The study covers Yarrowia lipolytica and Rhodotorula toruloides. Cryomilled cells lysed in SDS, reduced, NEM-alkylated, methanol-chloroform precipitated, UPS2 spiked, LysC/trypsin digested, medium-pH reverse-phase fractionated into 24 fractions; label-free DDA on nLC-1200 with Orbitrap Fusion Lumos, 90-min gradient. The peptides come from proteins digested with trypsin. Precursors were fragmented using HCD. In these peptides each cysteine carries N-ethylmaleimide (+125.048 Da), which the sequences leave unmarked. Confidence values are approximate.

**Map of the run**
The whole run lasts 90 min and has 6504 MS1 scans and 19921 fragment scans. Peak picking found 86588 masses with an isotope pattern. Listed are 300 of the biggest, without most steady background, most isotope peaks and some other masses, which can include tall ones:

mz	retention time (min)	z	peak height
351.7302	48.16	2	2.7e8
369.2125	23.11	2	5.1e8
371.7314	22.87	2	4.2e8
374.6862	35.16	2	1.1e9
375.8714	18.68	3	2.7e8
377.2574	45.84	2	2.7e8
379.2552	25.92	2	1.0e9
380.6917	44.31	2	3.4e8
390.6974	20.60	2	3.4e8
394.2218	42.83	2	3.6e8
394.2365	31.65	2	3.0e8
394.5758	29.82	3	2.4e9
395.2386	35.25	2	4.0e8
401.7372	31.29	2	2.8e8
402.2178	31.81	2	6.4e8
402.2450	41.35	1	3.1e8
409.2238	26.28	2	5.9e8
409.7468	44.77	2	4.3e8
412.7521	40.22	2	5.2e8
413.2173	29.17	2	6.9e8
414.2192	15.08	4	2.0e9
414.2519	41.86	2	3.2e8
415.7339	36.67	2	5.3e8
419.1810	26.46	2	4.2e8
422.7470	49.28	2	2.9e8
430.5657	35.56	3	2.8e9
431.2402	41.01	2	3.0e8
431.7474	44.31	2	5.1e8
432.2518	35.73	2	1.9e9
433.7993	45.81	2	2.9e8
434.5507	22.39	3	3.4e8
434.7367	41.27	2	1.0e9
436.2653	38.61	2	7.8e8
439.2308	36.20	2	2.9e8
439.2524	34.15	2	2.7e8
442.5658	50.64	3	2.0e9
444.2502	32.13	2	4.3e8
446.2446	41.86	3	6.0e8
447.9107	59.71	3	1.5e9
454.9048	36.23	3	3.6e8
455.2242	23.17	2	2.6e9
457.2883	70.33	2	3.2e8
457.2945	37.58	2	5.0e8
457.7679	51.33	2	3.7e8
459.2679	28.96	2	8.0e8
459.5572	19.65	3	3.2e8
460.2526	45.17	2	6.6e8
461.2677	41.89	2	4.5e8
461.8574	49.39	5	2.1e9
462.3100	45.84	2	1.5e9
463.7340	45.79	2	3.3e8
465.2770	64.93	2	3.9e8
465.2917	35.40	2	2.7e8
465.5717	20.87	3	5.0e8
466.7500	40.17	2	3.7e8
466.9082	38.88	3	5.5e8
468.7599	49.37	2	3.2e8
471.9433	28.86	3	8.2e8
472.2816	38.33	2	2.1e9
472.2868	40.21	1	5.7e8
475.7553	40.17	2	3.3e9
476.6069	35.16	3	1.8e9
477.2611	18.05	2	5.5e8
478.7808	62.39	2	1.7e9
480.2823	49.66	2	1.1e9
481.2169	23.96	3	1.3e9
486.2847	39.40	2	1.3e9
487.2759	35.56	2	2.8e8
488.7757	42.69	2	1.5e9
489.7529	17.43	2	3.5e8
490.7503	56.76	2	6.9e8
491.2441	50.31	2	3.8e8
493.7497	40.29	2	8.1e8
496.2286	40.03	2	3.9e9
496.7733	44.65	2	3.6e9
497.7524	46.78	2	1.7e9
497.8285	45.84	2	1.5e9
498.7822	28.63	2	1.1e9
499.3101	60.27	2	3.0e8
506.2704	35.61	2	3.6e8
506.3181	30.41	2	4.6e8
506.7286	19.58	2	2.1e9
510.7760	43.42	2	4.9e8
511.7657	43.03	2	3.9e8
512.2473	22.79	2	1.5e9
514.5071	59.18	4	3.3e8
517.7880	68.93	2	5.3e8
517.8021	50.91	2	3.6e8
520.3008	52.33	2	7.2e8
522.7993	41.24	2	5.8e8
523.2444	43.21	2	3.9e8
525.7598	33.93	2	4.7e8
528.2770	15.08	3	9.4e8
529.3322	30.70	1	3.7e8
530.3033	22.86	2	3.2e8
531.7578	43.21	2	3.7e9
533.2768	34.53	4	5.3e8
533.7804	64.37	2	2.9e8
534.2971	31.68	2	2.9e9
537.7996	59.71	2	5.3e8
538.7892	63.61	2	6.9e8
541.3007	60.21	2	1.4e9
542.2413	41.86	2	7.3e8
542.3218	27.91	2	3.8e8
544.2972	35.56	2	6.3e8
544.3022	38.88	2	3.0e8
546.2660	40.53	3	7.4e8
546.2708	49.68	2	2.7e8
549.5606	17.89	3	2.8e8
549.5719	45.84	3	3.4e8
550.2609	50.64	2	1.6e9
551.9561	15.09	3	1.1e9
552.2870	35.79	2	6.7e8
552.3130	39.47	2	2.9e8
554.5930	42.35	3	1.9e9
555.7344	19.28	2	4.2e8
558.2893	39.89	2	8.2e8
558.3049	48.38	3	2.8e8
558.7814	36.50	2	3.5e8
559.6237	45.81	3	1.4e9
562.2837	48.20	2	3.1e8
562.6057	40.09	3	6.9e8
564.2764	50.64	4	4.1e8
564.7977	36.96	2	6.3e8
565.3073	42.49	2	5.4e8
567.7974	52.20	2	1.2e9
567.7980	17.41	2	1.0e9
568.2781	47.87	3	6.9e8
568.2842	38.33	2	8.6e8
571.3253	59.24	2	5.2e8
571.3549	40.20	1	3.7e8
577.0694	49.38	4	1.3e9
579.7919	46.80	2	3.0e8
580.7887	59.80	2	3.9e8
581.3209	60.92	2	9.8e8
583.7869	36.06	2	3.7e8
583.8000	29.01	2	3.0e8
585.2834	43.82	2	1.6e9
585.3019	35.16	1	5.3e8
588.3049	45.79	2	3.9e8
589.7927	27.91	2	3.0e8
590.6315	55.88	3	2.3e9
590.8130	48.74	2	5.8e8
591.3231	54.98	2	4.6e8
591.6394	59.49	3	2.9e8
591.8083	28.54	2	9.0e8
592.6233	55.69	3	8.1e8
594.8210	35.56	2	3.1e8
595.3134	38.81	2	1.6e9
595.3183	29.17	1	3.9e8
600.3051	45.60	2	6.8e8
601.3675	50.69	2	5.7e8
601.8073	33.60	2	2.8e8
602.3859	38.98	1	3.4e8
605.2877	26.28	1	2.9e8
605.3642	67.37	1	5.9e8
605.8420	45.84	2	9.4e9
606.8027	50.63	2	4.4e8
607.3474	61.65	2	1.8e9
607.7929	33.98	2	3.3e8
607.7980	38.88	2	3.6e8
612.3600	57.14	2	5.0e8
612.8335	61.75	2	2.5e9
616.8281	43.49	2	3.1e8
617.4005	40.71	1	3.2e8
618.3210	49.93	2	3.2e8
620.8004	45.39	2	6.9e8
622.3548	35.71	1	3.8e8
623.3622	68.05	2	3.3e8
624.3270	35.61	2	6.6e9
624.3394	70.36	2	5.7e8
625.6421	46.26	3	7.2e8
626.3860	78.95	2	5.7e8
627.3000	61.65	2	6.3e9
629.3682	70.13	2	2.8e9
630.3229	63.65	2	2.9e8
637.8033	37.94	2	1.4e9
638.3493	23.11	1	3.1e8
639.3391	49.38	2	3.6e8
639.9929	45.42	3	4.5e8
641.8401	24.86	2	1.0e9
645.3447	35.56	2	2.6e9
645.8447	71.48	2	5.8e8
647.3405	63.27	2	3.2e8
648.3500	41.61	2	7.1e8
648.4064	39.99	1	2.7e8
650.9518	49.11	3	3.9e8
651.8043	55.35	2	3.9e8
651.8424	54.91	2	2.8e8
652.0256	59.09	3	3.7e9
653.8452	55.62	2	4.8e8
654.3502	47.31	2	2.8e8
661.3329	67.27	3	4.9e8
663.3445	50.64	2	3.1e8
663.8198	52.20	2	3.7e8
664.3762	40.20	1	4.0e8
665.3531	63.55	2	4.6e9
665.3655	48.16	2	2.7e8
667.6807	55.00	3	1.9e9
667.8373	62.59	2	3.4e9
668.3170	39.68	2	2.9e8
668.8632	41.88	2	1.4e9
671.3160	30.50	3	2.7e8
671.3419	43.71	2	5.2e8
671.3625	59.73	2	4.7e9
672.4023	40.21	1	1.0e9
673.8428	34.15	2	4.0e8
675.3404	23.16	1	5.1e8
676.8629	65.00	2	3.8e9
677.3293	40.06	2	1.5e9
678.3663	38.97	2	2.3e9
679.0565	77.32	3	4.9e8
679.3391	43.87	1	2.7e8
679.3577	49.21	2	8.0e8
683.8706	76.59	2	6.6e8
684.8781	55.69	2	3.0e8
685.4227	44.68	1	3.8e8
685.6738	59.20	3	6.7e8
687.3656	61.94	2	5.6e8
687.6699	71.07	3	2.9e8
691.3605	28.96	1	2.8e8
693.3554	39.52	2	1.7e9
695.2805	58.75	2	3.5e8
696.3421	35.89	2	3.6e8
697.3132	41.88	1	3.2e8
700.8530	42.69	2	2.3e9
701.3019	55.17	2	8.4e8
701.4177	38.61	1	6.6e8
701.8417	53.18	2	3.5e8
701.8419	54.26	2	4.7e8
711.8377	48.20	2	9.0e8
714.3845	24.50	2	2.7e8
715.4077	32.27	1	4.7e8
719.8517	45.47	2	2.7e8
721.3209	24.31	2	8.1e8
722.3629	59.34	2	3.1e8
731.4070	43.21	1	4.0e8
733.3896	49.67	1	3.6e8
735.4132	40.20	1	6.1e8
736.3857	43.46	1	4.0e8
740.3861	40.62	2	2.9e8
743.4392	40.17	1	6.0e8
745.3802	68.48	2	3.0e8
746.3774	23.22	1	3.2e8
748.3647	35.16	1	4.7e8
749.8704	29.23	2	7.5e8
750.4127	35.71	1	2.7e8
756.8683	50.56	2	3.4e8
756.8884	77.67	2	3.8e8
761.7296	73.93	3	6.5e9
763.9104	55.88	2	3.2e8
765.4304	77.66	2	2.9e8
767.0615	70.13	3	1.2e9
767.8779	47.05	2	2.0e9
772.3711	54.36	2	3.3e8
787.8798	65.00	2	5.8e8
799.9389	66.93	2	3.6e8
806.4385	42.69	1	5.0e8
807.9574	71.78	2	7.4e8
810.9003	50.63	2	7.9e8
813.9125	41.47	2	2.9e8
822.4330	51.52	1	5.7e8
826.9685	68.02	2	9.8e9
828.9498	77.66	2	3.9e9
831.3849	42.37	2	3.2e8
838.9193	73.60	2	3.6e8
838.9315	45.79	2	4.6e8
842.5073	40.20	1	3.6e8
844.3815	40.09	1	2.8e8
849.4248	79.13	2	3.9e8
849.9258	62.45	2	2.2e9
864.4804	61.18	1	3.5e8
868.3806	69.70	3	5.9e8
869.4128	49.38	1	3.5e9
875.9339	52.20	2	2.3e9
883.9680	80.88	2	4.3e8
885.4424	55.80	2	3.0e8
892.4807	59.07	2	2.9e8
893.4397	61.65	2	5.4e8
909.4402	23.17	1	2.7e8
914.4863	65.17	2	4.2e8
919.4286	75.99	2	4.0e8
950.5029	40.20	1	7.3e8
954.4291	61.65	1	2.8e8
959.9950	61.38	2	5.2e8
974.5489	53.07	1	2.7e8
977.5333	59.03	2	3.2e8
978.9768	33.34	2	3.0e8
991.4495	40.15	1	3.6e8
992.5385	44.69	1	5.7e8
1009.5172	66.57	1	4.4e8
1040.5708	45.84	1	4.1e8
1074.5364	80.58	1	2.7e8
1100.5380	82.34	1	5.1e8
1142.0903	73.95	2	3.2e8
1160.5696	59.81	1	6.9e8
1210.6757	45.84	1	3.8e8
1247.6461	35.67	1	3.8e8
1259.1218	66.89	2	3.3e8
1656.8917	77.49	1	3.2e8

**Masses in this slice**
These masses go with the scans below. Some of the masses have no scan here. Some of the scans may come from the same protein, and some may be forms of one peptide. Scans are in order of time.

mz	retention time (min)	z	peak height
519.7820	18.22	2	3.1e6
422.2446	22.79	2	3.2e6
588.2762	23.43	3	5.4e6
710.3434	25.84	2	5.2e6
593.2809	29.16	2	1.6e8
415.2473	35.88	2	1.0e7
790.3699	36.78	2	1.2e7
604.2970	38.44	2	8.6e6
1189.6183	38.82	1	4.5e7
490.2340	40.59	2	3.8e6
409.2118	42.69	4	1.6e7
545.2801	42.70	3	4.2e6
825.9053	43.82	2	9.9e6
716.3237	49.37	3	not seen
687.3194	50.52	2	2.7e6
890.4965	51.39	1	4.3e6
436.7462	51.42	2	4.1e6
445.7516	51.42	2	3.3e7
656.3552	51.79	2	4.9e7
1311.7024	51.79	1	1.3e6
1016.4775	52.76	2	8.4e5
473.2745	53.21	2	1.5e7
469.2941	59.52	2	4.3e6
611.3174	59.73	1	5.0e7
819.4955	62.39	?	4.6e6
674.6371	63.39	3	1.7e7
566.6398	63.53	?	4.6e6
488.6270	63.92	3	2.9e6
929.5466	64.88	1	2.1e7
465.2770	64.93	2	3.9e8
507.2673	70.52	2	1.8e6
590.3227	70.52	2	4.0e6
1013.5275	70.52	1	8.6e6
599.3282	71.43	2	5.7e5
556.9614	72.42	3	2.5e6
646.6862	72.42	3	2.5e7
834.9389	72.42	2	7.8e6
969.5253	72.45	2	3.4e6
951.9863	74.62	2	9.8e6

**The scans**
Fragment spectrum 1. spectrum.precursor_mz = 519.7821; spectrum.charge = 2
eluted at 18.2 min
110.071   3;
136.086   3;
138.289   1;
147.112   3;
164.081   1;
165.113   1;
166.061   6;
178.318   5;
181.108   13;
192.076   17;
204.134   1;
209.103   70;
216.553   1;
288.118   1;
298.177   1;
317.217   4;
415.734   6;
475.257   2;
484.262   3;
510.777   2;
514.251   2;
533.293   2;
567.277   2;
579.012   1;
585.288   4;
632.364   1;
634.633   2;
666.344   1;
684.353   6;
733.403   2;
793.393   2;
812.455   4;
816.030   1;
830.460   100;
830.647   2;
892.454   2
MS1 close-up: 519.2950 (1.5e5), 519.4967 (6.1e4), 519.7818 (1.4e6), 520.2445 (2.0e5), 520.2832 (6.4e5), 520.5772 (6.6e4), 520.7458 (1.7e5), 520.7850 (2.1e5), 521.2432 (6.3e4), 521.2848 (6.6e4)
Fragment ions: 110.071 [imm(H)]; 147.112 [y_1]; 181.108 [a_2]; 209.103 [b_2]; 288.118 [internal SEA]; 298.177 [internal PTV]; 317.217 [y_3]; 415.734 [y_8^2]; 475.257 [y_9-H2O^2]; 484.262 [y_9^2]; 510.777 [precursor-H2O^2]; 514.251 [internal PTVSE]; 533.293 [y_5]; 585.288 [internal PTVSEA]; 632.364 [y_6]; 733.403 [y_7]; 812.455 [y_8-H2O]; 830.460 [y_8]; 892.454 [b_9]
Likeliest peptide: AHPTVSEAVK
Posterior probability: 0.99
Could also be: nothing close

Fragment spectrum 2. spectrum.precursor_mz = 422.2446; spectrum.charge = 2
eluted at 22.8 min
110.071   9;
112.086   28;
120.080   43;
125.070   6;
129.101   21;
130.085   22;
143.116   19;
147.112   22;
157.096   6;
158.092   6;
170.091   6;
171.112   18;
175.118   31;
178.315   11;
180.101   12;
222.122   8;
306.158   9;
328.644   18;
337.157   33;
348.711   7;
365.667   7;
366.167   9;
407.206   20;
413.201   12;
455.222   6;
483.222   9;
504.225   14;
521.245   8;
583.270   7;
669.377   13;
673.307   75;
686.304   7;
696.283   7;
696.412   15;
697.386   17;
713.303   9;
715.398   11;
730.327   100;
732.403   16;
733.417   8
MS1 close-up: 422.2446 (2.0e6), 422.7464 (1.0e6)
Fragment ions: none made
Likeliest peptide: unidentified

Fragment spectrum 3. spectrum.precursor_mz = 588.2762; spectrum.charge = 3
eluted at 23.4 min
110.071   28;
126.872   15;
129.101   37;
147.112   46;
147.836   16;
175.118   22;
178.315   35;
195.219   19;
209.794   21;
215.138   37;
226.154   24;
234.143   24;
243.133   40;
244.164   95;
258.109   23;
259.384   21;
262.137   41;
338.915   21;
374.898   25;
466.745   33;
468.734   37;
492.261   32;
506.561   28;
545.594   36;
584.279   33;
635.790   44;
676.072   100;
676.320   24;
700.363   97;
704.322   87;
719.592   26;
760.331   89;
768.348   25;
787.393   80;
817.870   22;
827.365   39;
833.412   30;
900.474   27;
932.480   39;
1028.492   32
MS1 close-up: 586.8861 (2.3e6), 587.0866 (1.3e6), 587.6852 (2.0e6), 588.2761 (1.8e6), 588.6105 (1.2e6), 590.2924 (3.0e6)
Fragment ions: 110.071 [imm(H)]; 129.101 [y_1-H2O]; 147.112 [y_1]; 226.154 [y_2-H2O]; 244.164 [y_2]; 468.734 [b_9^2]; 635.790 [y_10^2]; 704.322 [y_11^2]; 760.331 [b_13^2]; 768.348 [y_12^2]; 817.870 [y_13^2]; 827.365 [y_6]
Likeliest peptide: AGVQHATRDPCEEPK
Posterior probability: 0.99
Could also be: nothing close

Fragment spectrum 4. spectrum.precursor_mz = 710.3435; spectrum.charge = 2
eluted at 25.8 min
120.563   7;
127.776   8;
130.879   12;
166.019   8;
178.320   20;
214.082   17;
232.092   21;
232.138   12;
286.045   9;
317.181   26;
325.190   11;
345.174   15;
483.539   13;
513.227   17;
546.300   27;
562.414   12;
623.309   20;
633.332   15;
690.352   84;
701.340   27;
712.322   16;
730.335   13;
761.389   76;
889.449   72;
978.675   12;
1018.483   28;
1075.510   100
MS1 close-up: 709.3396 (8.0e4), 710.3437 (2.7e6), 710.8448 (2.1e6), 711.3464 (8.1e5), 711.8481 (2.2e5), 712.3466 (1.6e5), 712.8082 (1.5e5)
Fragment ions: 214.082 [b_3-H2O]; 232.092 [b_3]; 232.138 [y_2]; 317.181 [a_4]; 345.174 [b_4]; 513.227 [b_6-H2O]; 546.300 [y_6]; 623.309 [y_14^2]; 633.332 [y_7]; 690.352 [y_8]; 701.340 [precursor-H2O^2]; 712.322 [b_8-H2O]; 730.335 [b_8]; 761.389 [y_9]; 889.449 [y_10]; 1018.483 [y_11]; 1075.510 [y_12]
Likeliest peptide: SSGLGEQAGSSAGVGR
Posterior probability: 0.99
Could also be: nothing close

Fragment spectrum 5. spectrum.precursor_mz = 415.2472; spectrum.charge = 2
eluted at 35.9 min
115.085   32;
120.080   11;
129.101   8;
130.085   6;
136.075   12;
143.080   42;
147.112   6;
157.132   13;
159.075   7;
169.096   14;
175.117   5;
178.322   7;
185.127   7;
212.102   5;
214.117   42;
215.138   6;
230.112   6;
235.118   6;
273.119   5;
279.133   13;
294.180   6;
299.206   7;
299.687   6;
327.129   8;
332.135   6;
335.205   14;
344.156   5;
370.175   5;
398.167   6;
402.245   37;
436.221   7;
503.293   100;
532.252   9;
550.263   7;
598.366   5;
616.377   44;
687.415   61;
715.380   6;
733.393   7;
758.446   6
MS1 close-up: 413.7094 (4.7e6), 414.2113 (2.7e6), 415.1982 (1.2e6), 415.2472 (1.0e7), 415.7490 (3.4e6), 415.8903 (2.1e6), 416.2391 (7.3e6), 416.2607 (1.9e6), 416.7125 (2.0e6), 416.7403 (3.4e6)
Fragment ions: 115.085 [a_2]; 143.080 [b_2]; 157.132 [internal AL-CO]; 159.075 [internal TG]; 175.117 [y_1]; 185.127 [internal AL]; 214.117 [b_3]; 215.138 [internal LT]; 299.687 [y_6-H2O^2]; 335.205 [y_7-H2O^2]; 402.245 [y_4]; 503.293 [y_5]; 598.366 [b_7]; 616.377 [y_6]; 687.415 [y_7]; 758.446 [y_8]
Likeliest peptide: AAALTGLGR
Posterior probability: 0.95
Could also be: nothing close

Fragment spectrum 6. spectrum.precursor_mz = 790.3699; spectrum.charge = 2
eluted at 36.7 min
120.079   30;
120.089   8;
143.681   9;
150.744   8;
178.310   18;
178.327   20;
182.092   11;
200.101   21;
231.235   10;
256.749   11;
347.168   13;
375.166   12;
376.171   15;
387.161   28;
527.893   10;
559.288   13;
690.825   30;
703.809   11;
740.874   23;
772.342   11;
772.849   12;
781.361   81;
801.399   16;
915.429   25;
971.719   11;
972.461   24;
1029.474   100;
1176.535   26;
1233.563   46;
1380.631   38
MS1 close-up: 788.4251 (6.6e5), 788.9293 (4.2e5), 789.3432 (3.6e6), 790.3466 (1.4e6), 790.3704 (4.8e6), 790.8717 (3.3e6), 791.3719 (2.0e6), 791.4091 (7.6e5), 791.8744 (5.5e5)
Fragment ions: 120.079 [imm(F)]; 182.092 [b_2-H2O]; 200.101 [b_2]; 347.168 [b_3]; 387.161 [b_4-NH3]; 559.288 [y_4]; 690.825 [y_14^2]; 781.361 [precursor-H2O^2]; 801.399 [y_7]; 915.429 [y_9]; 972.461 [y_10]; 1029.474 [y_11]; 1176.535 [y_12]; 1233.563 [y_13]; 1380.631 [y_14]
Likeliest peptide: QAFGFGGGGGGQQQQR
Posterior probability: 0.99
Could also be: nothing close

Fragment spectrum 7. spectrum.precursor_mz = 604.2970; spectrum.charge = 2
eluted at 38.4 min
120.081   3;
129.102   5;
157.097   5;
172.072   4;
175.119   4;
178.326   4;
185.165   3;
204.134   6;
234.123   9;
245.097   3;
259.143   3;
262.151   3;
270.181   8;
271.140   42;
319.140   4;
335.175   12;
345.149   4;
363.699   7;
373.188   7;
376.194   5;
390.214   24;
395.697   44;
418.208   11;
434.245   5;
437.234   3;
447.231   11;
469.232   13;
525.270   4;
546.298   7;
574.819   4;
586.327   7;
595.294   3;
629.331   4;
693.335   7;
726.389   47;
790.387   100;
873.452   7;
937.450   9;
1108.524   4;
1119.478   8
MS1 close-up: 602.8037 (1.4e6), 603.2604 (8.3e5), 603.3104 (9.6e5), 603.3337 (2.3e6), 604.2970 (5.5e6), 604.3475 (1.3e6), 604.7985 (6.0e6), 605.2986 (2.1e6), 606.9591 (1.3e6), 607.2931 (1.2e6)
Fragment ions: 120.081 [imm(F)]; 129.102 [a_2]; 157.097 [b_2]; 172.072 [internal GN]; 175.119 [y_1]; 245.097 [internal PM(+15.99)]; 262.151 [y_2]; 271.140 [b_3]; 319.140 [internal GNF]; 363.699 [y_7-CH4SO^2]; 376.194 [y_3]; 390.214 [a_4]; 395.697 [y_7^2]; 418.208 [b_4]; 437.234 [y_8-CH4SO^2]; 447.231 [y_4]; 469.232 [y_8^2]; 546.298 [y_5]; 595.294 [precursor-H2O^2]; 629.331 [y_6-CH4SO]; 693.335 [y_6]; 726.389 [y_7-CH4SO]; 790.387 [y_7]; 873.452 [y_8-CH4SO]; 937.450 [y_8]; 1108.524 [y_10]
Likeliest peptide: VGNFPM(+15.99)VANSR
Posterior probability: 0.99
Could also be: nothing close

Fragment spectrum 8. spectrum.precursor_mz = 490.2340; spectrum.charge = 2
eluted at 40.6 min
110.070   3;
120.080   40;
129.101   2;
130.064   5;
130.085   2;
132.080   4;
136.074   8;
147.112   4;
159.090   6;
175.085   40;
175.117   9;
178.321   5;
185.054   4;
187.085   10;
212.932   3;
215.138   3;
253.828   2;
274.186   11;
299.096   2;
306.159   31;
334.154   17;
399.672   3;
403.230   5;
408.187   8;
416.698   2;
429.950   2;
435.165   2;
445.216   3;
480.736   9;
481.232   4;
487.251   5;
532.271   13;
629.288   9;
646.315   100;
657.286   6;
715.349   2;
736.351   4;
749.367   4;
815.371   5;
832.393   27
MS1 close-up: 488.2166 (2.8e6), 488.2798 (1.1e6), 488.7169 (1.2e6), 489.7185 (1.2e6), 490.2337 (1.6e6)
Fragment ions: 120.080 [imm(F)]; 159.090 [imm(W)]; 175.117 [y_1]; 274.186 [y_2]; 306.159 [a_2]; 334.154 [b_2]; 403.230 [y_3]; 408.187 [y_6-NH3^2]; 416.698 [y_6^2]; 481.232 [precursor-H2O^2]; 532.271 [y_4]; 629.288 [y_5-NH3]; 646.315 [y_5]; 815.371 [y_6-NH3]; 832.393 [y_6]
Likeliest peptide: FWNEEVR
Posterior probability: 0.99
Could also be: nothing close

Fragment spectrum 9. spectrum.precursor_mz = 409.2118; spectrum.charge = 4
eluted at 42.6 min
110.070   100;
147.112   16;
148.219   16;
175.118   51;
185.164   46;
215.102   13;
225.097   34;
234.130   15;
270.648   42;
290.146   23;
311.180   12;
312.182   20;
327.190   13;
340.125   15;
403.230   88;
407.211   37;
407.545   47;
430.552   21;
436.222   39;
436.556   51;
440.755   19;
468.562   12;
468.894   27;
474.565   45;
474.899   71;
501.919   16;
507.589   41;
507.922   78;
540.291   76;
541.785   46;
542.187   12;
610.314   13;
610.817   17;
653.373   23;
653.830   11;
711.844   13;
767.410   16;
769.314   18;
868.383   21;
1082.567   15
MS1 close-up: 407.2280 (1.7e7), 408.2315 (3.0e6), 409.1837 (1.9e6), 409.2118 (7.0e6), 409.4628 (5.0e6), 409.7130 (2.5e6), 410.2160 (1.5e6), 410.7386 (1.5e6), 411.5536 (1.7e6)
Fragment ions: 110.070 [imm(H)]; 175.118 [y_1]; 185.164 [a_2]; 215.102 [internal VD]; 225.097 [internal SH]; 270.648 [y_4^2]; 290.146 [y_2]; 327.190 [y_5^2]; 340.125 [internal DSH]; 403.230 [y_3]; 407.211 [y_10^3]; 407.545 [y_10^3 M+1]; 436.222 [y_11^3]; 436.556 [y_11^3 M+1]; 440.755 [y_7^2]; 474.565 [y_12^3]; 474.899 [y_12^3 M+1]; 507.589 [y_13^3]; 540.291 [y_4]; 541.785 [y_9^2]; 610.314 [y_10^2]; 610.817 [y_10^2 M+1]; 653.373 [y_5]; 653.830 [y_11^2]; 767.410 [y_6]; 1082.567 [y_9]
Likeliest peptide: IVDSHSDLNLHIDR
Posterior probability: 0.99
Could also be: nothing close

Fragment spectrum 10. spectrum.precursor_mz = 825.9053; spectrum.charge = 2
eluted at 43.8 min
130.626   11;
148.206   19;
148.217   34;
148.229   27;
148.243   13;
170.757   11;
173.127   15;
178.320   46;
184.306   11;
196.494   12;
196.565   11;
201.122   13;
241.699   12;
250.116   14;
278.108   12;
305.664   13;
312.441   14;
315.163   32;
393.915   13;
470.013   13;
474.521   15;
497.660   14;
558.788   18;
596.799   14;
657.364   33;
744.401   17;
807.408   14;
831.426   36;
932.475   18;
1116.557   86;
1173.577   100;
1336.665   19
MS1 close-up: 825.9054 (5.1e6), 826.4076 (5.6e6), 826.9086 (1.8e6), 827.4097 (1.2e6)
Fragment ions: 173.127 [a_2]; 201.122 [b_2]; 315.163 [b_3]; 558.788 [y_12^2]; 657.364 [y_7]; 744.401 [y_8]; 831.426 [y_9]; 932.475 [y_10]; 1116.557 [y_12]; 1173.577 [y_13]
Likeliest peptide: SLNYGPSTSSPSLGGAR
Posterior probability: 0.99
Could also be: nothing close

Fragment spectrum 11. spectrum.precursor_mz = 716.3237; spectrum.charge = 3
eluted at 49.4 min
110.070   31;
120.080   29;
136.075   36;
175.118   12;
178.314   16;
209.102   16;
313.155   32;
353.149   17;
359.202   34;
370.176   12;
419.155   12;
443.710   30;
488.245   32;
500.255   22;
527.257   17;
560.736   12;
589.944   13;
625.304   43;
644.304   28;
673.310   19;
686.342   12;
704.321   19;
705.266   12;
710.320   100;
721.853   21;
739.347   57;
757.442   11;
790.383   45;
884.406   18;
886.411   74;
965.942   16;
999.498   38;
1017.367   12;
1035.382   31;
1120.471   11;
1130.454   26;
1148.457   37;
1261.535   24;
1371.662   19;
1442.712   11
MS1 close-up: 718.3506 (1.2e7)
Fragment ions: none made
Likeliest peptide: no reliable match

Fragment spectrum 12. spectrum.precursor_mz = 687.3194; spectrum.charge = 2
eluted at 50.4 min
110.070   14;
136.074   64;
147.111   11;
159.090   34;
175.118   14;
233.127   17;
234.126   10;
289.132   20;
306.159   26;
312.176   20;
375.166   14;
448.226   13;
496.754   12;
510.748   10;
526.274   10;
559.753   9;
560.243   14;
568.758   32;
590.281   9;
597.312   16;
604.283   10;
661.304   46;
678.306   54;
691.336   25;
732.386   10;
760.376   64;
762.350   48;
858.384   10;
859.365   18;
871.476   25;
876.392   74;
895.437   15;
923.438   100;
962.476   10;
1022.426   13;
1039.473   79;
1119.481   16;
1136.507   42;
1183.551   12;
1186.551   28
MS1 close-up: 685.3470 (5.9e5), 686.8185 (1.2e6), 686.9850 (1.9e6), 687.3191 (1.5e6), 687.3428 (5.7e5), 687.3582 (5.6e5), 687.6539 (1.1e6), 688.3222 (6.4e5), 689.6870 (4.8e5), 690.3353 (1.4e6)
Fragment ions: none made
Likeliest peptide: unidentified

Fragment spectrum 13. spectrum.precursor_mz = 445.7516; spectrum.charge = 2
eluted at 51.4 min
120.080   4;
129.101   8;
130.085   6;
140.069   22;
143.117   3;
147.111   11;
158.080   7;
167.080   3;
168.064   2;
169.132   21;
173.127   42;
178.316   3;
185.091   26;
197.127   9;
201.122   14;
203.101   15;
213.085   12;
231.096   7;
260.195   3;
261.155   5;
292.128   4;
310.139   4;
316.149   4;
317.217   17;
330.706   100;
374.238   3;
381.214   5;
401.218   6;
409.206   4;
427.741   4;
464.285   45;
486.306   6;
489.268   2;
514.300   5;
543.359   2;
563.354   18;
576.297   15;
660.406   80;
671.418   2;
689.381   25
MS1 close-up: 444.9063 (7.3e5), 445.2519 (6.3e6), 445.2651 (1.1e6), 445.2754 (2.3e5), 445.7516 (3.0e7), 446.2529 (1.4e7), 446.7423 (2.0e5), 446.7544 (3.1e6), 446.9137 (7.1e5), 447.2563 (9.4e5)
Fragment ions: 120.080 [imm(F)]; 129.101 [y_1-H2O]; 130.085 [y_1-NH3]; 147.111 [y_1]; 169.132 [internal PV-CO]; 197.127 [internal PV]; 203.101 [a_2]; 213.085 [b_2-H2O]; 231.096 [b_2]; 260.195 [y_2]; 310.139 [b_3-H2O]; 317.217 [y_3]; 330.706 [y_6^2]; 401.218 [internal PVFG]; 409.206 [b_4-H2O]; 464.285 [y_4]; 514.300 [internal PVFGL]; 563.354 [y_5]; 660.406 [y_6]
Likeliest peptide: ETPVFGLK
Posterior probability: 0.99
Could also be: nothing close

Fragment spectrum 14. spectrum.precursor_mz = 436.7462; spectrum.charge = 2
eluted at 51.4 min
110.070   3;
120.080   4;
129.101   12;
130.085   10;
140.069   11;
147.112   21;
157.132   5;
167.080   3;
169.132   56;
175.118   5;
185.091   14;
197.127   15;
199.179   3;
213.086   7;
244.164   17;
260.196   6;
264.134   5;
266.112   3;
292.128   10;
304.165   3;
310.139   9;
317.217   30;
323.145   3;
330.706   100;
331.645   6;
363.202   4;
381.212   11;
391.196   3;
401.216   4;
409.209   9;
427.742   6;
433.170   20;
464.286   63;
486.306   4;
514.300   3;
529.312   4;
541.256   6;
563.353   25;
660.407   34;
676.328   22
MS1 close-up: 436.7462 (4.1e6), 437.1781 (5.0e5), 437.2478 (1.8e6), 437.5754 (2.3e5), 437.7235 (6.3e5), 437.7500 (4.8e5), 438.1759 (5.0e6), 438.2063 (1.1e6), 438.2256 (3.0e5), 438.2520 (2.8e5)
Compared with scan 13, this peptide measures about 18.01 Da lighter. The peaks in common include scan 13's y_1, y_2, y_3, y_4, y_5, y_6 and y_6^2. Shifted by that mass: that scan's b_2 to 213.086.
Fragment ions: 120.080 [imm(F)]; 129.101 [y_1-H2O]; 130.085 [y_1-NH3]; 147.112 [y_1]; 169.132 [internal PV-CO]; 185.091 [a_2]; 197.127 [internal PV]; 213.086 [b_2]; 260.196 [y_2]; 292.128 [b_3-H2O]; 304.165 [internal VFG]; 310.139 [b_3]; 317.217 [y_3]; 330.706 [y_6^2]; 381.212 [a_4]; 391.196 [b_4-H2O]; 401.216 [internal PVFG]; 409.209 [b_4]; 427.742 [precursor-H2O^2]; 464.286 [y_4]; 514.300 [internal PVFGL]; 563.353 [y_5]; 660.407 [y_6]
Likeliest peptide: (-18.01)-ETPVFGLK
Posterior probability: 0.75
Could also be: nothing close

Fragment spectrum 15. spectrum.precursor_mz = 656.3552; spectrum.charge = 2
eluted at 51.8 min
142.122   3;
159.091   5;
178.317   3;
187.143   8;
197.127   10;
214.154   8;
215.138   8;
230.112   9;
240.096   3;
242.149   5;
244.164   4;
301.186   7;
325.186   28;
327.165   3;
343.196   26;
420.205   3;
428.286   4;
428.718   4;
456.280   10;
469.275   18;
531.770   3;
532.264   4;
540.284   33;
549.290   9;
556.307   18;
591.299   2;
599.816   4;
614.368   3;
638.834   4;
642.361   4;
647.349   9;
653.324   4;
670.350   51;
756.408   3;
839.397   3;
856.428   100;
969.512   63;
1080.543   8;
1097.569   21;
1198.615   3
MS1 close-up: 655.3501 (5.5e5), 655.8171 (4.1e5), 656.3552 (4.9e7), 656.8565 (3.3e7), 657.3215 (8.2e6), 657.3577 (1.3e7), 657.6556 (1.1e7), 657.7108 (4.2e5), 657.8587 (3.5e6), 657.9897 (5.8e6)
Fragment ions: 159.091 [imm(W)]; 187.143 [a_2]; 197.127 [b_2-H2O]; 214.154 [internal QL-CO]; 215.138 [b_2]; 230.112 [internal TQ]; 242.149 [internal QL]; 244.164 [y_2]; 301.186 [y_3]; 325.186 [b_3-H2O]; 327.165 [y_7-NH3^2]; 343.196 [b_3]; 420.205 [y_8-NH3^2]; 428.286 [a_4]; 428.718 [y_8^2]; 456.280 [b_4]; 469.275 [y_5]; 540.284 [y_10-H2O^2]; 549.290 [y_10^2]; 556.307 [y_6]; 591.299 [y_11-NH3^2]; 599.816 [y_11^2]; 614.368 [a_5]; 642.361 [b_5]; 647.349 [precursor-H2O^2]; 653.324 [y_7-NH3]; 670.350 [y_7]; 756.408 [b_6]; 839.397 [y_8-NH3]; 856.428 [y_8]; 969.512 [y_9]; 1080.543 [y_10-NH3]; 1097.569 [y_10]; 1198.615 [y_11]
Likeliest peptide: LTQLWNSPAGPK
Posterior probability: 0.99
Could also be: nothing close

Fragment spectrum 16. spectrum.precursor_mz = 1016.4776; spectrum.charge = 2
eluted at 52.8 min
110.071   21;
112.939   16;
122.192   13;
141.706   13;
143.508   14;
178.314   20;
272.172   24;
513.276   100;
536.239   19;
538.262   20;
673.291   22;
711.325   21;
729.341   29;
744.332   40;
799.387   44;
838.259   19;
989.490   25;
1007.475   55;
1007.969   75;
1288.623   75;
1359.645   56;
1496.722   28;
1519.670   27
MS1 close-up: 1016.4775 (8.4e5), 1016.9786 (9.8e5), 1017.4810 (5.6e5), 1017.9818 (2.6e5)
Fragment ions: 110.071 [imm(H)]; 272.172 [y_2]; 513.276 [y_5]; 536.239 [b_5]; 673.291 [b_6]; 729.341 [y_7]; 744.332 [b_7]; 799.387 [y_16^2]; 989.490 [y_9]; 1007.475 [precursor-H2O^2]; 1007.969 [precursor-NH3^2]; 1288.623 [y_13]; 1359.645 [y_14]; 1496.722 [y_15]; 1519.670 [b_15]
Likeliest peptide: (+42.01)-ASYATHANGGAFISEPGSPR
Posterior probability: 0.90
Could also be: nothing close

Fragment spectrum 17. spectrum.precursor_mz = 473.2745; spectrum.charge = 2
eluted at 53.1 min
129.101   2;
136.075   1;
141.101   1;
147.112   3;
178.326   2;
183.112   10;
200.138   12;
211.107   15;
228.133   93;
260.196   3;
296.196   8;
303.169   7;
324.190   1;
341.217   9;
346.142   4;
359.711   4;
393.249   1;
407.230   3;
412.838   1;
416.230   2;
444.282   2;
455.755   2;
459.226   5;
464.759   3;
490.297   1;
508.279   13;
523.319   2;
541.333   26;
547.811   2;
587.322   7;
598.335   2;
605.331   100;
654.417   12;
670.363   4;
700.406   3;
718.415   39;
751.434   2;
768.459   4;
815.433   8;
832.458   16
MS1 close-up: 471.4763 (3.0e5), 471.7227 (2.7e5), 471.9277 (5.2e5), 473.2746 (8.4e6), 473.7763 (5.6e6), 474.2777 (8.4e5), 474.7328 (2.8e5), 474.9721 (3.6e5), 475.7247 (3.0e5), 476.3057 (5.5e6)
Fragment ions: 129.101 [y_1-H2O]; 147.112 [y_1]; 200.138 [a_2]; 211.107 [b_2-NH3]; 228.133 [b_2]; 260.196 [y_2]; 303.169 [y_5^2]; 324.190 [b_3-NH3]; 341.217 [b_3]; 346.142 [internal PTM(+15.99)]; 359.711 [y_6^2]; 407.230 [y_3]; 444.282 [y_4-CH4SO]; 459.226 [internal LPTM(+15.99)]; 464.759 [precursor-NH3^2]; 508.279 [y_4]; 541.333 [y_5-CH4SO]; 587.322 [y_5-H2O]; 605.331 [y_5]; 654.417 [y_6-CH4SO]; 700.406 [y_6-H2O]; 718.415 [y_6]; 768.459 [y_7-CH4SO]; 815.433 [y_7-NH3]; 832.458 [y_7]
Likeliest peptide: LNLPTM(+15.99)LK
Posterior probability: 0.99
Could also be: nothing close

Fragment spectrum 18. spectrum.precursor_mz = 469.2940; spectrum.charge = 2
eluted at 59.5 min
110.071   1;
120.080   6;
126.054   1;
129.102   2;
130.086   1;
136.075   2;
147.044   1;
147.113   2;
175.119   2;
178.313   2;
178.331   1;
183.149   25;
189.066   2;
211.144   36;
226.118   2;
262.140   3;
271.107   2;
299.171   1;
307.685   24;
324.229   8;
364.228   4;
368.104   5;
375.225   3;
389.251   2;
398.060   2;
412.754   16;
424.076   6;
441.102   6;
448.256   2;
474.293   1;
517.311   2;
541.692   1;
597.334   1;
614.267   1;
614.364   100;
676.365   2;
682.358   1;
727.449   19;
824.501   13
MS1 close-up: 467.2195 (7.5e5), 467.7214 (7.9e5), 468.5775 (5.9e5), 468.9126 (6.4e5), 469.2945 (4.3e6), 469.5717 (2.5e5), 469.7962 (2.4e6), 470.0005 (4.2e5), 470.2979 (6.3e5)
Fragment ions: 175.119 [y_1]; 183.149 [a_2]; 211.144 [b_2]; 226.118 [internal PQ]; 299.171 [y_5-NH3^2]; 307.685 [y_5^2]; 324.229 [b_3]; 364.228 [y_6^2]; 389.251 [y_3]; 412.754 [y_7^2]; 517.311 [y_4]; 597.334 [y_5-NH3]; 614.364 [y_5]; 727.449 [y_6]; 824.501 [y_7]
Likeliest peptide: LPIPQLTR
Posterior probability: 0.99
Could also be: nothing close

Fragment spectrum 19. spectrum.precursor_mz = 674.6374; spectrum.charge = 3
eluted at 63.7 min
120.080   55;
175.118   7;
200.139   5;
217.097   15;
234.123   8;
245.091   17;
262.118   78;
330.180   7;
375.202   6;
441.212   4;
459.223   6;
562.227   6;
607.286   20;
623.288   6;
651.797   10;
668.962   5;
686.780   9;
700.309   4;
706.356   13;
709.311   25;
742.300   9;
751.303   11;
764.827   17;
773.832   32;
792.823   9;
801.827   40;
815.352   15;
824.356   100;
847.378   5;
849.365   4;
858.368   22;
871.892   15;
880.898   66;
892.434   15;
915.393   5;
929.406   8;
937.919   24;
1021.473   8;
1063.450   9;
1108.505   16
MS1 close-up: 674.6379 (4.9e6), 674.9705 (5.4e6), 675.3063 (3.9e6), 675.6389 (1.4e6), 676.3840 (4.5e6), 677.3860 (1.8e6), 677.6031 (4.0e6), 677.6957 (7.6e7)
Fragment ions: none made
Likeliest peptide: no peptide assigned

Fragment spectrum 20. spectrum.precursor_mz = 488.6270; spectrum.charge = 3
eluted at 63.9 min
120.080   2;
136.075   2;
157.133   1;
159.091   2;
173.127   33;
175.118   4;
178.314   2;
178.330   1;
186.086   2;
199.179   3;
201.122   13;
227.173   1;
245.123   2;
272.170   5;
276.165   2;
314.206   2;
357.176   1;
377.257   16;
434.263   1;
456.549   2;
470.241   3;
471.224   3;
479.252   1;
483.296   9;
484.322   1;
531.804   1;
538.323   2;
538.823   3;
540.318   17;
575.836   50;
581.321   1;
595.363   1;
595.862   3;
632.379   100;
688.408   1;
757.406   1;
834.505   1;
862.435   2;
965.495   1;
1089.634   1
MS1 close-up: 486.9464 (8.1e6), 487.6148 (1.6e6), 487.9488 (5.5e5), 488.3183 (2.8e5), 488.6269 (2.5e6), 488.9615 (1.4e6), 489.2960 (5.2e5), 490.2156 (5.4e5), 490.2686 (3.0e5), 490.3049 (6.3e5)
Fragment ions: 173.127 [a_2]; 175.118 [y_1]; 186.086 [internal AN]; 199.179 [internal LL-CO]; 201.122 [b_2]; 227.173 [internal LL]; 314.206 [b_3]; 377.257 [y_6^2]; 483.296 [y_8^2]; 484.322 [y_4]; 531.804 [y_9-NH3^2]; 540.318 [y_9^2]; 575.836 [y_10^2]; 632.379 [y_11^2]
Likeliest peptide: SLLANPDLRPLVR
Posterior probability: 0.98
Could also be: nothing close

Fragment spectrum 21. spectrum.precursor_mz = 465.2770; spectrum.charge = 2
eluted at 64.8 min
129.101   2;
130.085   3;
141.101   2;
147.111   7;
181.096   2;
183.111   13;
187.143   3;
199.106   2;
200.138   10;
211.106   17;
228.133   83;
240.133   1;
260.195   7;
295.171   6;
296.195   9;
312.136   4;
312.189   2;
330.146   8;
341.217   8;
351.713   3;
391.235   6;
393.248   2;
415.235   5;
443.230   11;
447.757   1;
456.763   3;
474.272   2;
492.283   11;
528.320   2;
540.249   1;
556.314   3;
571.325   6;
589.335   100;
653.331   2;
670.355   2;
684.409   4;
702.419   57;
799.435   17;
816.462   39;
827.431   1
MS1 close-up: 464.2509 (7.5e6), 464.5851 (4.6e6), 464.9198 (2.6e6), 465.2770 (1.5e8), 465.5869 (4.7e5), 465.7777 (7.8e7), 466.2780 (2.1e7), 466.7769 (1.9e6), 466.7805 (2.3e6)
Relative to scan 17, the neutral mass is about 16.00 Da lighter. Shared peaks include scan 17's b_2, b_3, y_1 and y_2. Moved by the same mass, divided by the ion's charge: scan 17's y_3 to 391.235, y_4 to 492.283, y_5 to 589.335, y_5^2 to 295.171, y_6 to 702.419.
Fragment ions: 129.101 [y_1-H2O]; 130.085 [y_1-NH3]; 147.111 [y_1]; 181.096 [internal PT-H2O]; 199.106 [internal PT]; 200.138 [a_2]; 211.106 [b_2-NH3]; 228.133 [b_2]; 260.195 [y_2]; 295.171 [y_5^2]; 312.136 [internal PTM-H2O]; 312.189 [internal LPT]; 330.146 [internal PTM]; 341.217 [b_3]; 351.713 [y_6^2]; 391.235 [y_3]; 443.230 [internal LPTM]; 456.763 [precursor-NH3^2]; 474.272 [y_4-H2O]; 492.283 [y_4]; 571.325 [y_5-H2O]; 589.335 [y_5]; 653.331 [b_6-NH3]; 670.355 [b_6]; 684.409 [y_6-H2O]; 702.419 [y_6]; 799.435 [y_7-NH3]; 816.462 [y_7]
Likeliest peptide: LNLPTMLK
Posterior probability: 0.99
Could also be: nothing close

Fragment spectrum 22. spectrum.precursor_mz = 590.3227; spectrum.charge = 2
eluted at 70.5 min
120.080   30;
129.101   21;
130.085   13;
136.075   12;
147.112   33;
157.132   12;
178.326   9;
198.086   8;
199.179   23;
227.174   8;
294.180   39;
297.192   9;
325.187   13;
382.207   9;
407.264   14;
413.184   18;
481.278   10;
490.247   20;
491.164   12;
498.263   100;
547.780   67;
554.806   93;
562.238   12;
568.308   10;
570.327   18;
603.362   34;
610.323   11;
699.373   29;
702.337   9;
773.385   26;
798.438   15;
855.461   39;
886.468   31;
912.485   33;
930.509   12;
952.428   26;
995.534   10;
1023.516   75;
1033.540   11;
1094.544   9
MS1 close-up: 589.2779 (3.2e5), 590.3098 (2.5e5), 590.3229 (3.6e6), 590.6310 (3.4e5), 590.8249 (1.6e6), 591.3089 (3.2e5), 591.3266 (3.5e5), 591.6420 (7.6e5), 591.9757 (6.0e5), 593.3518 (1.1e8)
Fragment ions: 120.080 [imm(F)]; 129.101 [y_1-H2O]; 130.085 [y_1-NH3]; 136.075 [imm(Y)]; 147.112 [y_1]; 157.132 [a_2]; 198.086 [internal T(-18.01)GG]; 294.180 [y_2]; 297.192 [a_4]; 325.187 [b_4]; 382.207 [b_5]; 407.264 [y_3]; 481.278 [b_6]; 498.263 [y_9^2]; 554.806 [y_10^2]; 570.327 [y_4]; 610.323 [b_7]; 699.373 [y_5]; 773.385 [b_8]; 798.438 [y_6]; 855.461 [y_7]; 886.468 [b_9]; 912.485 [y_8]; 995.534 [y_9]; 1033.540 [b_10]
Likeliest peptide: ALT(-18.01)GGVEYLFK
Posterior probability: 0.90
Could also be: nothing close

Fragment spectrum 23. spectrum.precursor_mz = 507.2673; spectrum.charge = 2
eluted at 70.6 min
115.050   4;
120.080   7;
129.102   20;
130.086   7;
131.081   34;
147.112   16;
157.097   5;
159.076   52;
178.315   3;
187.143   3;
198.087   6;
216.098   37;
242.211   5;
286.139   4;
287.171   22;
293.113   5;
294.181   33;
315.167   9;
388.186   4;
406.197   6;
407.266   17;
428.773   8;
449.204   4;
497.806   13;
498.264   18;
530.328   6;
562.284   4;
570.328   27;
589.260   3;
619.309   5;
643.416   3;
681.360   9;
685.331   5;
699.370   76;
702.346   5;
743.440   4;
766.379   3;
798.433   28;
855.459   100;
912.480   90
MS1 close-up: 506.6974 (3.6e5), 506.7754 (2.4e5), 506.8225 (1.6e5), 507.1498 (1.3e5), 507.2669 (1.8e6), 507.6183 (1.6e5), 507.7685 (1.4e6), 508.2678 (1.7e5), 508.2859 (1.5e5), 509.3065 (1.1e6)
Against scan 22, the neutral mass is about 166.11 Da lighter. The two peak together, so the shorter may have broken off the longer in the ion source. Shared peaks include scan 22's y_1, y_2, y_3, y_4, y_5, y_6, y_7 and y_8. Shifted by that mass: that scan's b_4 to 159.076 (b_2 here), b_5 to 216.098 (b_3 here), b_6 to 315.167 (b_4 here).
Fragment ions: 115.050 [internal GG]; 120.080 [imm(F)]; 129.102 [y_1-H2O]; 130.086 [y_1-NH3]; 131.081 [a_2]; 147.112 [y_1]; 157.097 [internal GV]; 159.076 [b_2]; 198.087 [b_3-H2O]; 216.098 [b_3]; 286.139 [internal GVE]; 287.171 [a_4]; 293.113 [internal EY]; 294.181 [y_2]; 315.167 [b_4]; 388.186 [internal EYL-H2O]; 406.197 [internal EYL]; 407.266 [y_3]; 449.204 [internal GVEY]; 498.264 [precursor-H2O^2]; 570.328 [y_4]; 589.260 [b_6-H2O]; 681.360 [y_5-H2O]; 699.370 [y_5]; 702.346 [b_7-H2O]; 798.433 [y_6]; 855.459 [y_7]; 912.480 [y_8]
Likeliest peptide: TGGVEYLFK
Posterior probability: 0.99
Could also be: nothing close

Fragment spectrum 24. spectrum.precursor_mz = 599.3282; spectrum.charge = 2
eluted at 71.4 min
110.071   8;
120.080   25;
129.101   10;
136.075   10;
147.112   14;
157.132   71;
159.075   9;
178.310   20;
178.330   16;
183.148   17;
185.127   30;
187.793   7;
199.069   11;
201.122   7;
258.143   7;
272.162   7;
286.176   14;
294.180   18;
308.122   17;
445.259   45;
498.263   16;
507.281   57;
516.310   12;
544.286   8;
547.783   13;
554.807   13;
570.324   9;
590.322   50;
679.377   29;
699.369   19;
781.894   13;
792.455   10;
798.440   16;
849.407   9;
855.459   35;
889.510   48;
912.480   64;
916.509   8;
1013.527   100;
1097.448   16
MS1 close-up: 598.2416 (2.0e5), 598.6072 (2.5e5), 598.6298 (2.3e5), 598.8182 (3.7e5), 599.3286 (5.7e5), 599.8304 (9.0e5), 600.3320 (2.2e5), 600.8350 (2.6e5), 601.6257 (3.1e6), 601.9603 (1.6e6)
Compared with scan 22, this peptide measures about 18.01 Da heavier. The peaks in common include scan 22's y_1, y_2, y_4, y_5, y_6, y_7 and y_8. Shifted by that mass: scan 22's y_9 to 1013.527.
Fragment ions: 120.080 [imm(F)]; 129.101 [y_1-H2O]; 136.075 [imm(Y)]; 147.112 [y_1]; 157.132 [a_2]; 159.075 [internal TG]; 185.127 [b_2]; 272.162 [internal LTG]; 286.176 [b_3]; 294.180 [y_2]; 498.263 [y_9-H2O^2]; 554.807 [y_10-H2O^2]; 570.324 [y_4]; 590.322 [precursor-H2O^2]; 699.369 [y_5]; 798.440 [y_6]; 855.459 [y_7]; 912.480 [y_8]; 1013.527 [y_9]
Likeliest peptide: ALTGGVEYLFK
Posterior probability: 0.99
Could also be: nothing close

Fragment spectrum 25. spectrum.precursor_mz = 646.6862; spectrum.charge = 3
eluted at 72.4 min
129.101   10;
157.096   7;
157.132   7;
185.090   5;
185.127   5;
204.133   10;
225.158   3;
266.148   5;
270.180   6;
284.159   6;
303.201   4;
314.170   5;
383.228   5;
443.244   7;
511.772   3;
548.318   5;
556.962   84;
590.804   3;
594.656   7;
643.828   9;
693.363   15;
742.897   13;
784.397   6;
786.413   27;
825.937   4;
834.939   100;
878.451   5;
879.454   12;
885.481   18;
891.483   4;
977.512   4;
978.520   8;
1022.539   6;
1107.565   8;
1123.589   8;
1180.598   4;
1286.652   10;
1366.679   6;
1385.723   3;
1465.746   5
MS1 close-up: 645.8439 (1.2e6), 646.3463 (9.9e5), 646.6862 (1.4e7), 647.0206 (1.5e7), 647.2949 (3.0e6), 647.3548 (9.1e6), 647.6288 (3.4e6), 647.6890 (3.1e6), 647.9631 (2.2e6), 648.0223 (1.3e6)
Fragment ions: 129.101 [a_2]; 157.096 [b_2]; 185.090 [internal PS]; 204.133 [y_2]; 266.148 [internal PSV-H2O]; 270.180 [b_3]; 284.159 [internal PSV]; 303.201 [y_3]; 383.228 [internal PSVV]; 443.244 [y_8^2]; 511.772 [y_9^2]; 556.962 [y_15^3]; 594.656 [y_16^3]; 643.828 [y_11^2]; 693.363 [y_12^2]; 742.897 [y_13^2]; 786.413 [y_14^2]; 825.937 [y_15-H2O^2]; 834.939 [y_15^2]; 885.481 [y_8]; 891.483 [y_16^2]; 1022.539 [y_9]; 1123.589 [y_10]; 1286.652 [y_11]; 1385.723 [y_12]
Likeliest peptide: GVIPSVVYTHPEVAWVGK
Posterior probability: 0.99
Could also be: nothing close

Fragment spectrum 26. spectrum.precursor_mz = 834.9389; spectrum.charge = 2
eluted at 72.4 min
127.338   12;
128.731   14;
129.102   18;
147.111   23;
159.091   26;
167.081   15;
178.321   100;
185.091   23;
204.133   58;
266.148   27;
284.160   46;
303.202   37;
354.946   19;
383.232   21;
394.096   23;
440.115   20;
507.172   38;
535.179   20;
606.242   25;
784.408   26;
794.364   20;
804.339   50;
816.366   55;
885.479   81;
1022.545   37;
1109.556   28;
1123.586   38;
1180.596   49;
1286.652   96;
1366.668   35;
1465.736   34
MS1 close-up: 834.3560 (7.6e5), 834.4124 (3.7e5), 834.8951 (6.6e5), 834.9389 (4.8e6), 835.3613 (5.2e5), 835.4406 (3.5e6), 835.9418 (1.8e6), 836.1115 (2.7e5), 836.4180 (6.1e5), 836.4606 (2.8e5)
Against scan 25, the neutral mass is about 269.17 Da lighter. The two peak together, so the shorter may have broken off the longer in the ion source. Recurring here: scan 25's y_2, y_3, y_8, y_9, y_10 and y_11.
Fragment ions: 129.102 [y_1-H2O]; 147.111 [y_1]; 159.091 [imm(W)]; 167.081 [b_2-H2O]; 185.091 [b_2]; 204.133 [y_2]; 266.148 [b_3-H2O]; 284.160 [b_3]; 303.202 [y_3]; 383.232 [b_4]; 885.479 [y_8]; 1022.545 [y_9]; 1109.556 [b_10]; 1123.586 [y_10]; 1180.596 [b_11]; 1286.652 [y_11]; 1366.668 [b_12]; 1465.736 [b_13]
Likeliest peptide: PSVVYTHPEVAWVGK
Posterior probability: 0.99
Could also be: nothing close

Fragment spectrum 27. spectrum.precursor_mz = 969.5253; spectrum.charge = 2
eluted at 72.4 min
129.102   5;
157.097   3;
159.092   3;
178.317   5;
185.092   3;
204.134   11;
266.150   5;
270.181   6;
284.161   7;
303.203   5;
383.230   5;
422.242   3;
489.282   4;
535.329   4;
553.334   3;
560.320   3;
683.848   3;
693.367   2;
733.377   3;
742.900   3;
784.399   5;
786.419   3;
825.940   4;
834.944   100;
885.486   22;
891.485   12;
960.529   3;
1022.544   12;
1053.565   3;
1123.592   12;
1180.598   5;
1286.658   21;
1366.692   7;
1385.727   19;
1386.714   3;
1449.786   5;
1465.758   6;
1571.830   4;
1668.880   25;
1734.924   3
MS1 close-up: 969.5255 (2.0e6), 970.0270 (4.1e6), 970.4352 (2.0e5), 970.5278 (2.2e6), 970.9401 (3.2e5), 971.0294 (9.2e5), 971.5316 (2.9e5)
Same neutral mass as scan 25, in a different charge state and at about the same time. Shared peaks include that scan's y_10, y_11, y_12, y_12^2, y_13^2, y_14^2, y_15^2 and y_16^2.
Fragment ions: 129.102 [a_2]; 157.097 [b_2]; 159.092 [imm(W)]; 185.092 [internal PS]; 204.134 [y_2]; 266.150 [internal PSV-H2O]; 270.181 [b_3]; 284.161 [internal PSV]; 303.203 [y_3]; 383.230 [internal PSVV]; 489.282 [y_4]; 535.329 [b_6-H2O]; 553.334 [b_6]; 560.320 [y_5]; 693.367 [y_12^2]; 742.900 [y_13^2]; 786.419 [y_14^2]; 825.940 [y_15-H2O^2]; 834.944 [y_15^2]; 885.486 [y_8]; 891.485 [y_16^2]; 960.529 [precursor-H2O^2]; 1022.544 [y_9]; 1053.565 [b_10]; 1123.592 [y_10]; 1286.658 [y_11]; 1385.727 [y_12]; 1449.786 [b_14]; 1571.830 [y_14]; 1668.880 [y_15]; 1734.924 [b_16]
Likeliest peptide: GVIPSVVYTHPEVAWVGK
Posterior probability: 0.99
Could also be: nothing close

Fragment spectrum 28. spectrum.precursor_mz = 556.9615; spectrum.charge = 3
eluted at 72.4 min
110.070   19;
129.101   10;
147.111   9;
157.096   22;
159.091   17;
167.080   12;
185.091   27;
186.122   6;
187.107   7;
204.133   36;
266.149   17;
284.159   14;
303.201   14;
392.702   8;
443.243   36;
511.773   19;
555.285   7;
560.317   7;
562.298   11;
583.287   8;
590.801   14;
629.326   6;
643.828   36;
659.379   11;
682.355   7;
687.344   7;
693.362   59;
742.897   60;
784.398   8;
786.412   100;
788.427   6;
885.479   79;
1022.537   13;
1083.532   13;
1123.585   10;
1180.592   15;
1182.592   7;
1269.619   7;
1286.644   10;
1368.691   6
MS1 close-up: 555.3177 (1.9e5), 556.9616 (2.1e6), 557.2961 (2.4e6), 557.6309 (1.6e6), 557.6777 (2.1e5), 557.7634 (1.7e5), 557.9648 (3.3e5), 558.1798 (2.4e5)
Same neutral mass as scan 26, in a different charge state and at about the same time. Shared peaks include that scan's b_11, y_1, y_2, y_3, y_8, y_9, y_10 and y_11.
Fragment ions: 110.070 [imm(H)]; 129.101 [y_1-H2O]; 147.111 [y_1]; 157.096 [a_2]; 159.091 [imm(W)]; 167.080 [b_2-H2O]; 185.091 [b_2]; 186.122 [y_2-H2O]; 187.107 [y_2-NH3]; 204.133 [y_2]; 266.149 [b_3-H2O]; 284.159 [b_3]; 303.201 [y_3]; 392.702 [b_7^2]; 443.243 [y_8^2]; 511.773 [y_9^2]; 555.285 [b_10^2]; 560.317 [y_5]; 562.298 [y_10^2]; 583.287 [internal PEVAW]; 590.801 [b_11^2]; 629.326 [b_6-H2O]; 643.828 [y_11^2]; 659.379 [y_6]; 682.355 [internal PEVAWV]; 693.362 [y_12^2]; 742.897 [y_13^2]; 784.398 [b_7]; 786.412 [y_14^2]; 788.427 [y_7]; 885.479 [y_8]; 1022.537 [y_9]; 1123.585 [y_10]; 1180.592 [b_11]; 1269.619 [y_11-NH3]; 1286.644 [y_11]; 1368.691 [y_12-NH3]
Likeliest peptide: PSVVYTHPEVAWVGK
Posterior probability: 0.99
Could also be: nothing close

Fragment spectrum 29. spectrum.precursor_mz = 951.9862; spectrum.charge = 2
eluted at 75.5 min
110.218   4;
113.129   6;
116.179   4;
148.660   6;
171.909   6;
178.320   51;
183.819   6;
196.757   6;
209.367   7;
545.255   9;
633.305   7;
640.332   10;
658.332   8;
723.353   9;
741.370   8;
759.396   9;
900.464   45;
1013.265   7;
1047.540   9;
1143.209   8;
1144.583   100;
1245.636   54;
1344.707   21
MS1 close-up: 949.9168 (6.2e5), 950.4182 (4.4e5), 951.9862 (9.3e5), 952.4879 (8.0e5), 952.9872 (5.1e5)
Fragment ions: 633.305 [y_5]; 640.332 [b_7-H2O]; 658.332 [b_7]; 741.370 [b_8-H2O]; 759.396 [b_8]; 900.464 [y_8]; 1047.540 [y_9]; 1144.583 [y_10]; 1245.636 [y_11]; 1344.707 [y_12]
Likeliest peptide: IATGSEVTPFPGIEIDEK
Posterior probability: 0.90
Could also be: nothing close

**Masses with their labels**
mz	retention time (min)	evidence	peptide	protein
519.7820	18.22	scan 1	AHPTVSEAVK	Dihydrolipoyl dehydrogenase (A0A2T0A1Q7)
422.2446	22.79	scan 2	unassigned	-
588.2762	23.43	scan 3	AGVQHATRDPCEEPK	Alpha/Beta hydrolase fold (A0A2S9ZWW3)
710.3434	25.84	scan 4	SSGLGEQAGSSAGVGR	HbrB-like-domain containing protein (A0A2T0A872)
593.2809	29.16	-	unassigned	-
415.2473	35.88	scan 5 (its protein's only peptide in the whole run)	AAALTGLGR	Pyridoxal phosphate-dependent transferase (A0A0K3C9S5) (rests on one peptide)
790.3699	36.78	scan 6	QAFGFGGGGGGQQQQR	RHTO0S07e07074g1_1 (A0A061B813)
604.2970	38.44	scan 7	VGNFPM(+15.99)VANSR	Dihydrolipoyl dehydrogenase (A0A2T0A1Q7)
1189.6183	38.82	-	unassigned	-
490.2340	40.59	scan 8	FWNEEVR	Alpha/Beta hydrolase fold (A0A2S9ZWW3)
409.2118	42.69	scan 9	IVDSHSDLNLHIDR	RHTO0S07e07074g1_1 (A0A061B813)
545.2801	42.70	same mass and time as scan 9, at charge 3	IVDSHSDLNLHIDR	RHTO0S07e07074g1_1 (A0A061B813)
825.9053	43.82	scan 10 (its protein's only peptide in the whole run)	SLNYGPSTSSPSLGGAR	BY PROTMAP: gi|472587919|gb|EMS25415.1| high-glucose-regulated protein 8 [Rhodosporidium toruloides NP11] gi|647401579|emb|CDR47920.1| RHTO0S15e03664g1_1 [Rhodosporidium toruloides] (A0A0K3CLQ6) (rests on one peptide)
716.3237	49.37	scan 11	unassigned	-
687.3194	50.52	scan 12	unassigned	-
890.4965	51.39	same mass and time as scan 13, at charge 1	ETPVFGLK	Phosphoenolpyruvate carboxykinase (ATP) (A0A2S9ZY59)
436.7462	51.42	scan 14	(-18.01)-ETPVFGLK (uncertain)	Phosphoenolpyruvate carboxykinase (ATP) (A0A2S9ZY59), if the peptide is right
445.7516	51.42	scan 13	ETPVFGLK	Phosphoenolpyruvate carboxykinase (ATP) (A0A2S9ZY59)
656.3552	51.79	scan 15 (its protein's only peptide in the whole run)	LTQLWNSPAGPK	Mitochondrial pyruvate carrier (A0A2T0A4X2) (rests on one peptide)
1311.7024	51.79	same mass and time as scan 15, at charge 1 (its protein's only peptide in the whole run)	LTQLWNSPAGPK	Mitochondrial pyruvate carrier (A0A2T0A4X2) (rests on one peptide)
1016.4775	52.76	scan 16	(+42.01)-ASYATHANGGAFISEPGSPR	HbrB-like-domain containing protein (A0A2T0A872)
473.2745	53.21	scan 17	LNLPTM(+15.99)LK	Dihydrolipoyl dehydrogenase (A0A2T0A1Q7)
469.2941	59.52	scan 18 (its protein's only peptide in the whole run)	LPIPQLTR	BY PROTMAP: gi|342321525|gb|EGU13458.1| Proteophosphoglycan ppg4 [Rhodotorula glutinis ATCC 204091] (A0A0K3CIX8) (rests on one peptide)
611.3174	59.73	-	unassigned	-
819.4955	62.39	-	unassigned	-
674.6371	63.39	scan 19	unassigned	-
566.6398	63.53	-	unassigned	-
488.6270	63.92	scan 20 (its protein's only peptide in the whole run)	SLLANPDLRPLVR	F-box domain-containing protein (A0A0K3CF76) (rests on one peptide)
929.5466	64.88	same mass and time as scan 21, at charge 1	LNLPTMLK	Dihydrolipoyl dehydrogenase (A0A2T0A1Q7)
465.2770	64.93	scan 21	LNLPTMLK	Dihydrolipoyl dehydrogenase (A0A2T0A1Q7)
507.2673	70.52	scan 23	TGGVEYLFK	Dihydrolipoyl dehydrogenase (A0A2T0A1Q7)
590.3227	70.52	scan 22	ALT(-18.01)GGVEYLFK	Dihydrolipoyl dehydrogenase (A0A2T0A1Q7)
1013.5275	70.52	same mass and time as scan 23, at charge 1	TGGVEYLFK	Dihydrolipoyl dehydrogenase (A0A2T0A1Q7)
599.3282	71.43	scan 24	ALTGGVEYLFK	Dihydrolipoyl dehydrogenase (A0A2T0A1Q7)
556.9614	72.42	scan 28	PSVVYTHPEVAWVGK	Dihydrolipoyl dehydrogenase (A0A2T0A1Q7)
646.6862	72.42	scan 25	GVIPSVVYTHPEVAWVGK	Dihydrolipoyl dehydrogenase (A0A2T0A1Q7)
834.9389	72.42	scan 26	PSVVYTHPEVAWVGK	Dihydrolipoyl dehydrogenase (A0A2T0A1Q7)
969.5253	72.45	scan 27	GVIPSVVYTHPEVAWVGK	Dihydrolipoyl dehydrogenase (A0A2T0A1Q7)
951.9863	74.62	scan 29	IATGSEVTPFPGIEIDEK	Dihydrolipoyl dehydrogenase (A0A2T0A1Q7)

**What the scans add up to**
- Scans 1, 7, 17, 21, 22, 23, 24, 25, 26, 27, 28 and 29: 8 peptides of Dihydrolipoyl dehydrogenase (AAT19DRAFT_10040, A0A2T0A1Q7). These scans cover residues 112-119, 127-137, 175-192, 380-397, 411-421 and 479-488 of its 502 residues.
- Scans 3 and 8: 2 peptides of Alpha/Beta hydrolase fold (AAT19DRAFT_11473, A0A2S9ZWW3). These scans cover residues 77-91 and 404-410 of its 482 residues.
- Scans 4 and 16: 2 peptides of HbrB-like-domain containing protein (AAT19DRAFT_14571, A0A2T0A872). These scans cover residues 2-21 and 72-87 of its 748 residues.
- Scans 6 and 9: 2 peptides of RHTO0S07e07074g1_1 (RHTO0S_07e07074g, A0A061B813). These scans cover residues 109-124 and 222-235 of its 378 residues.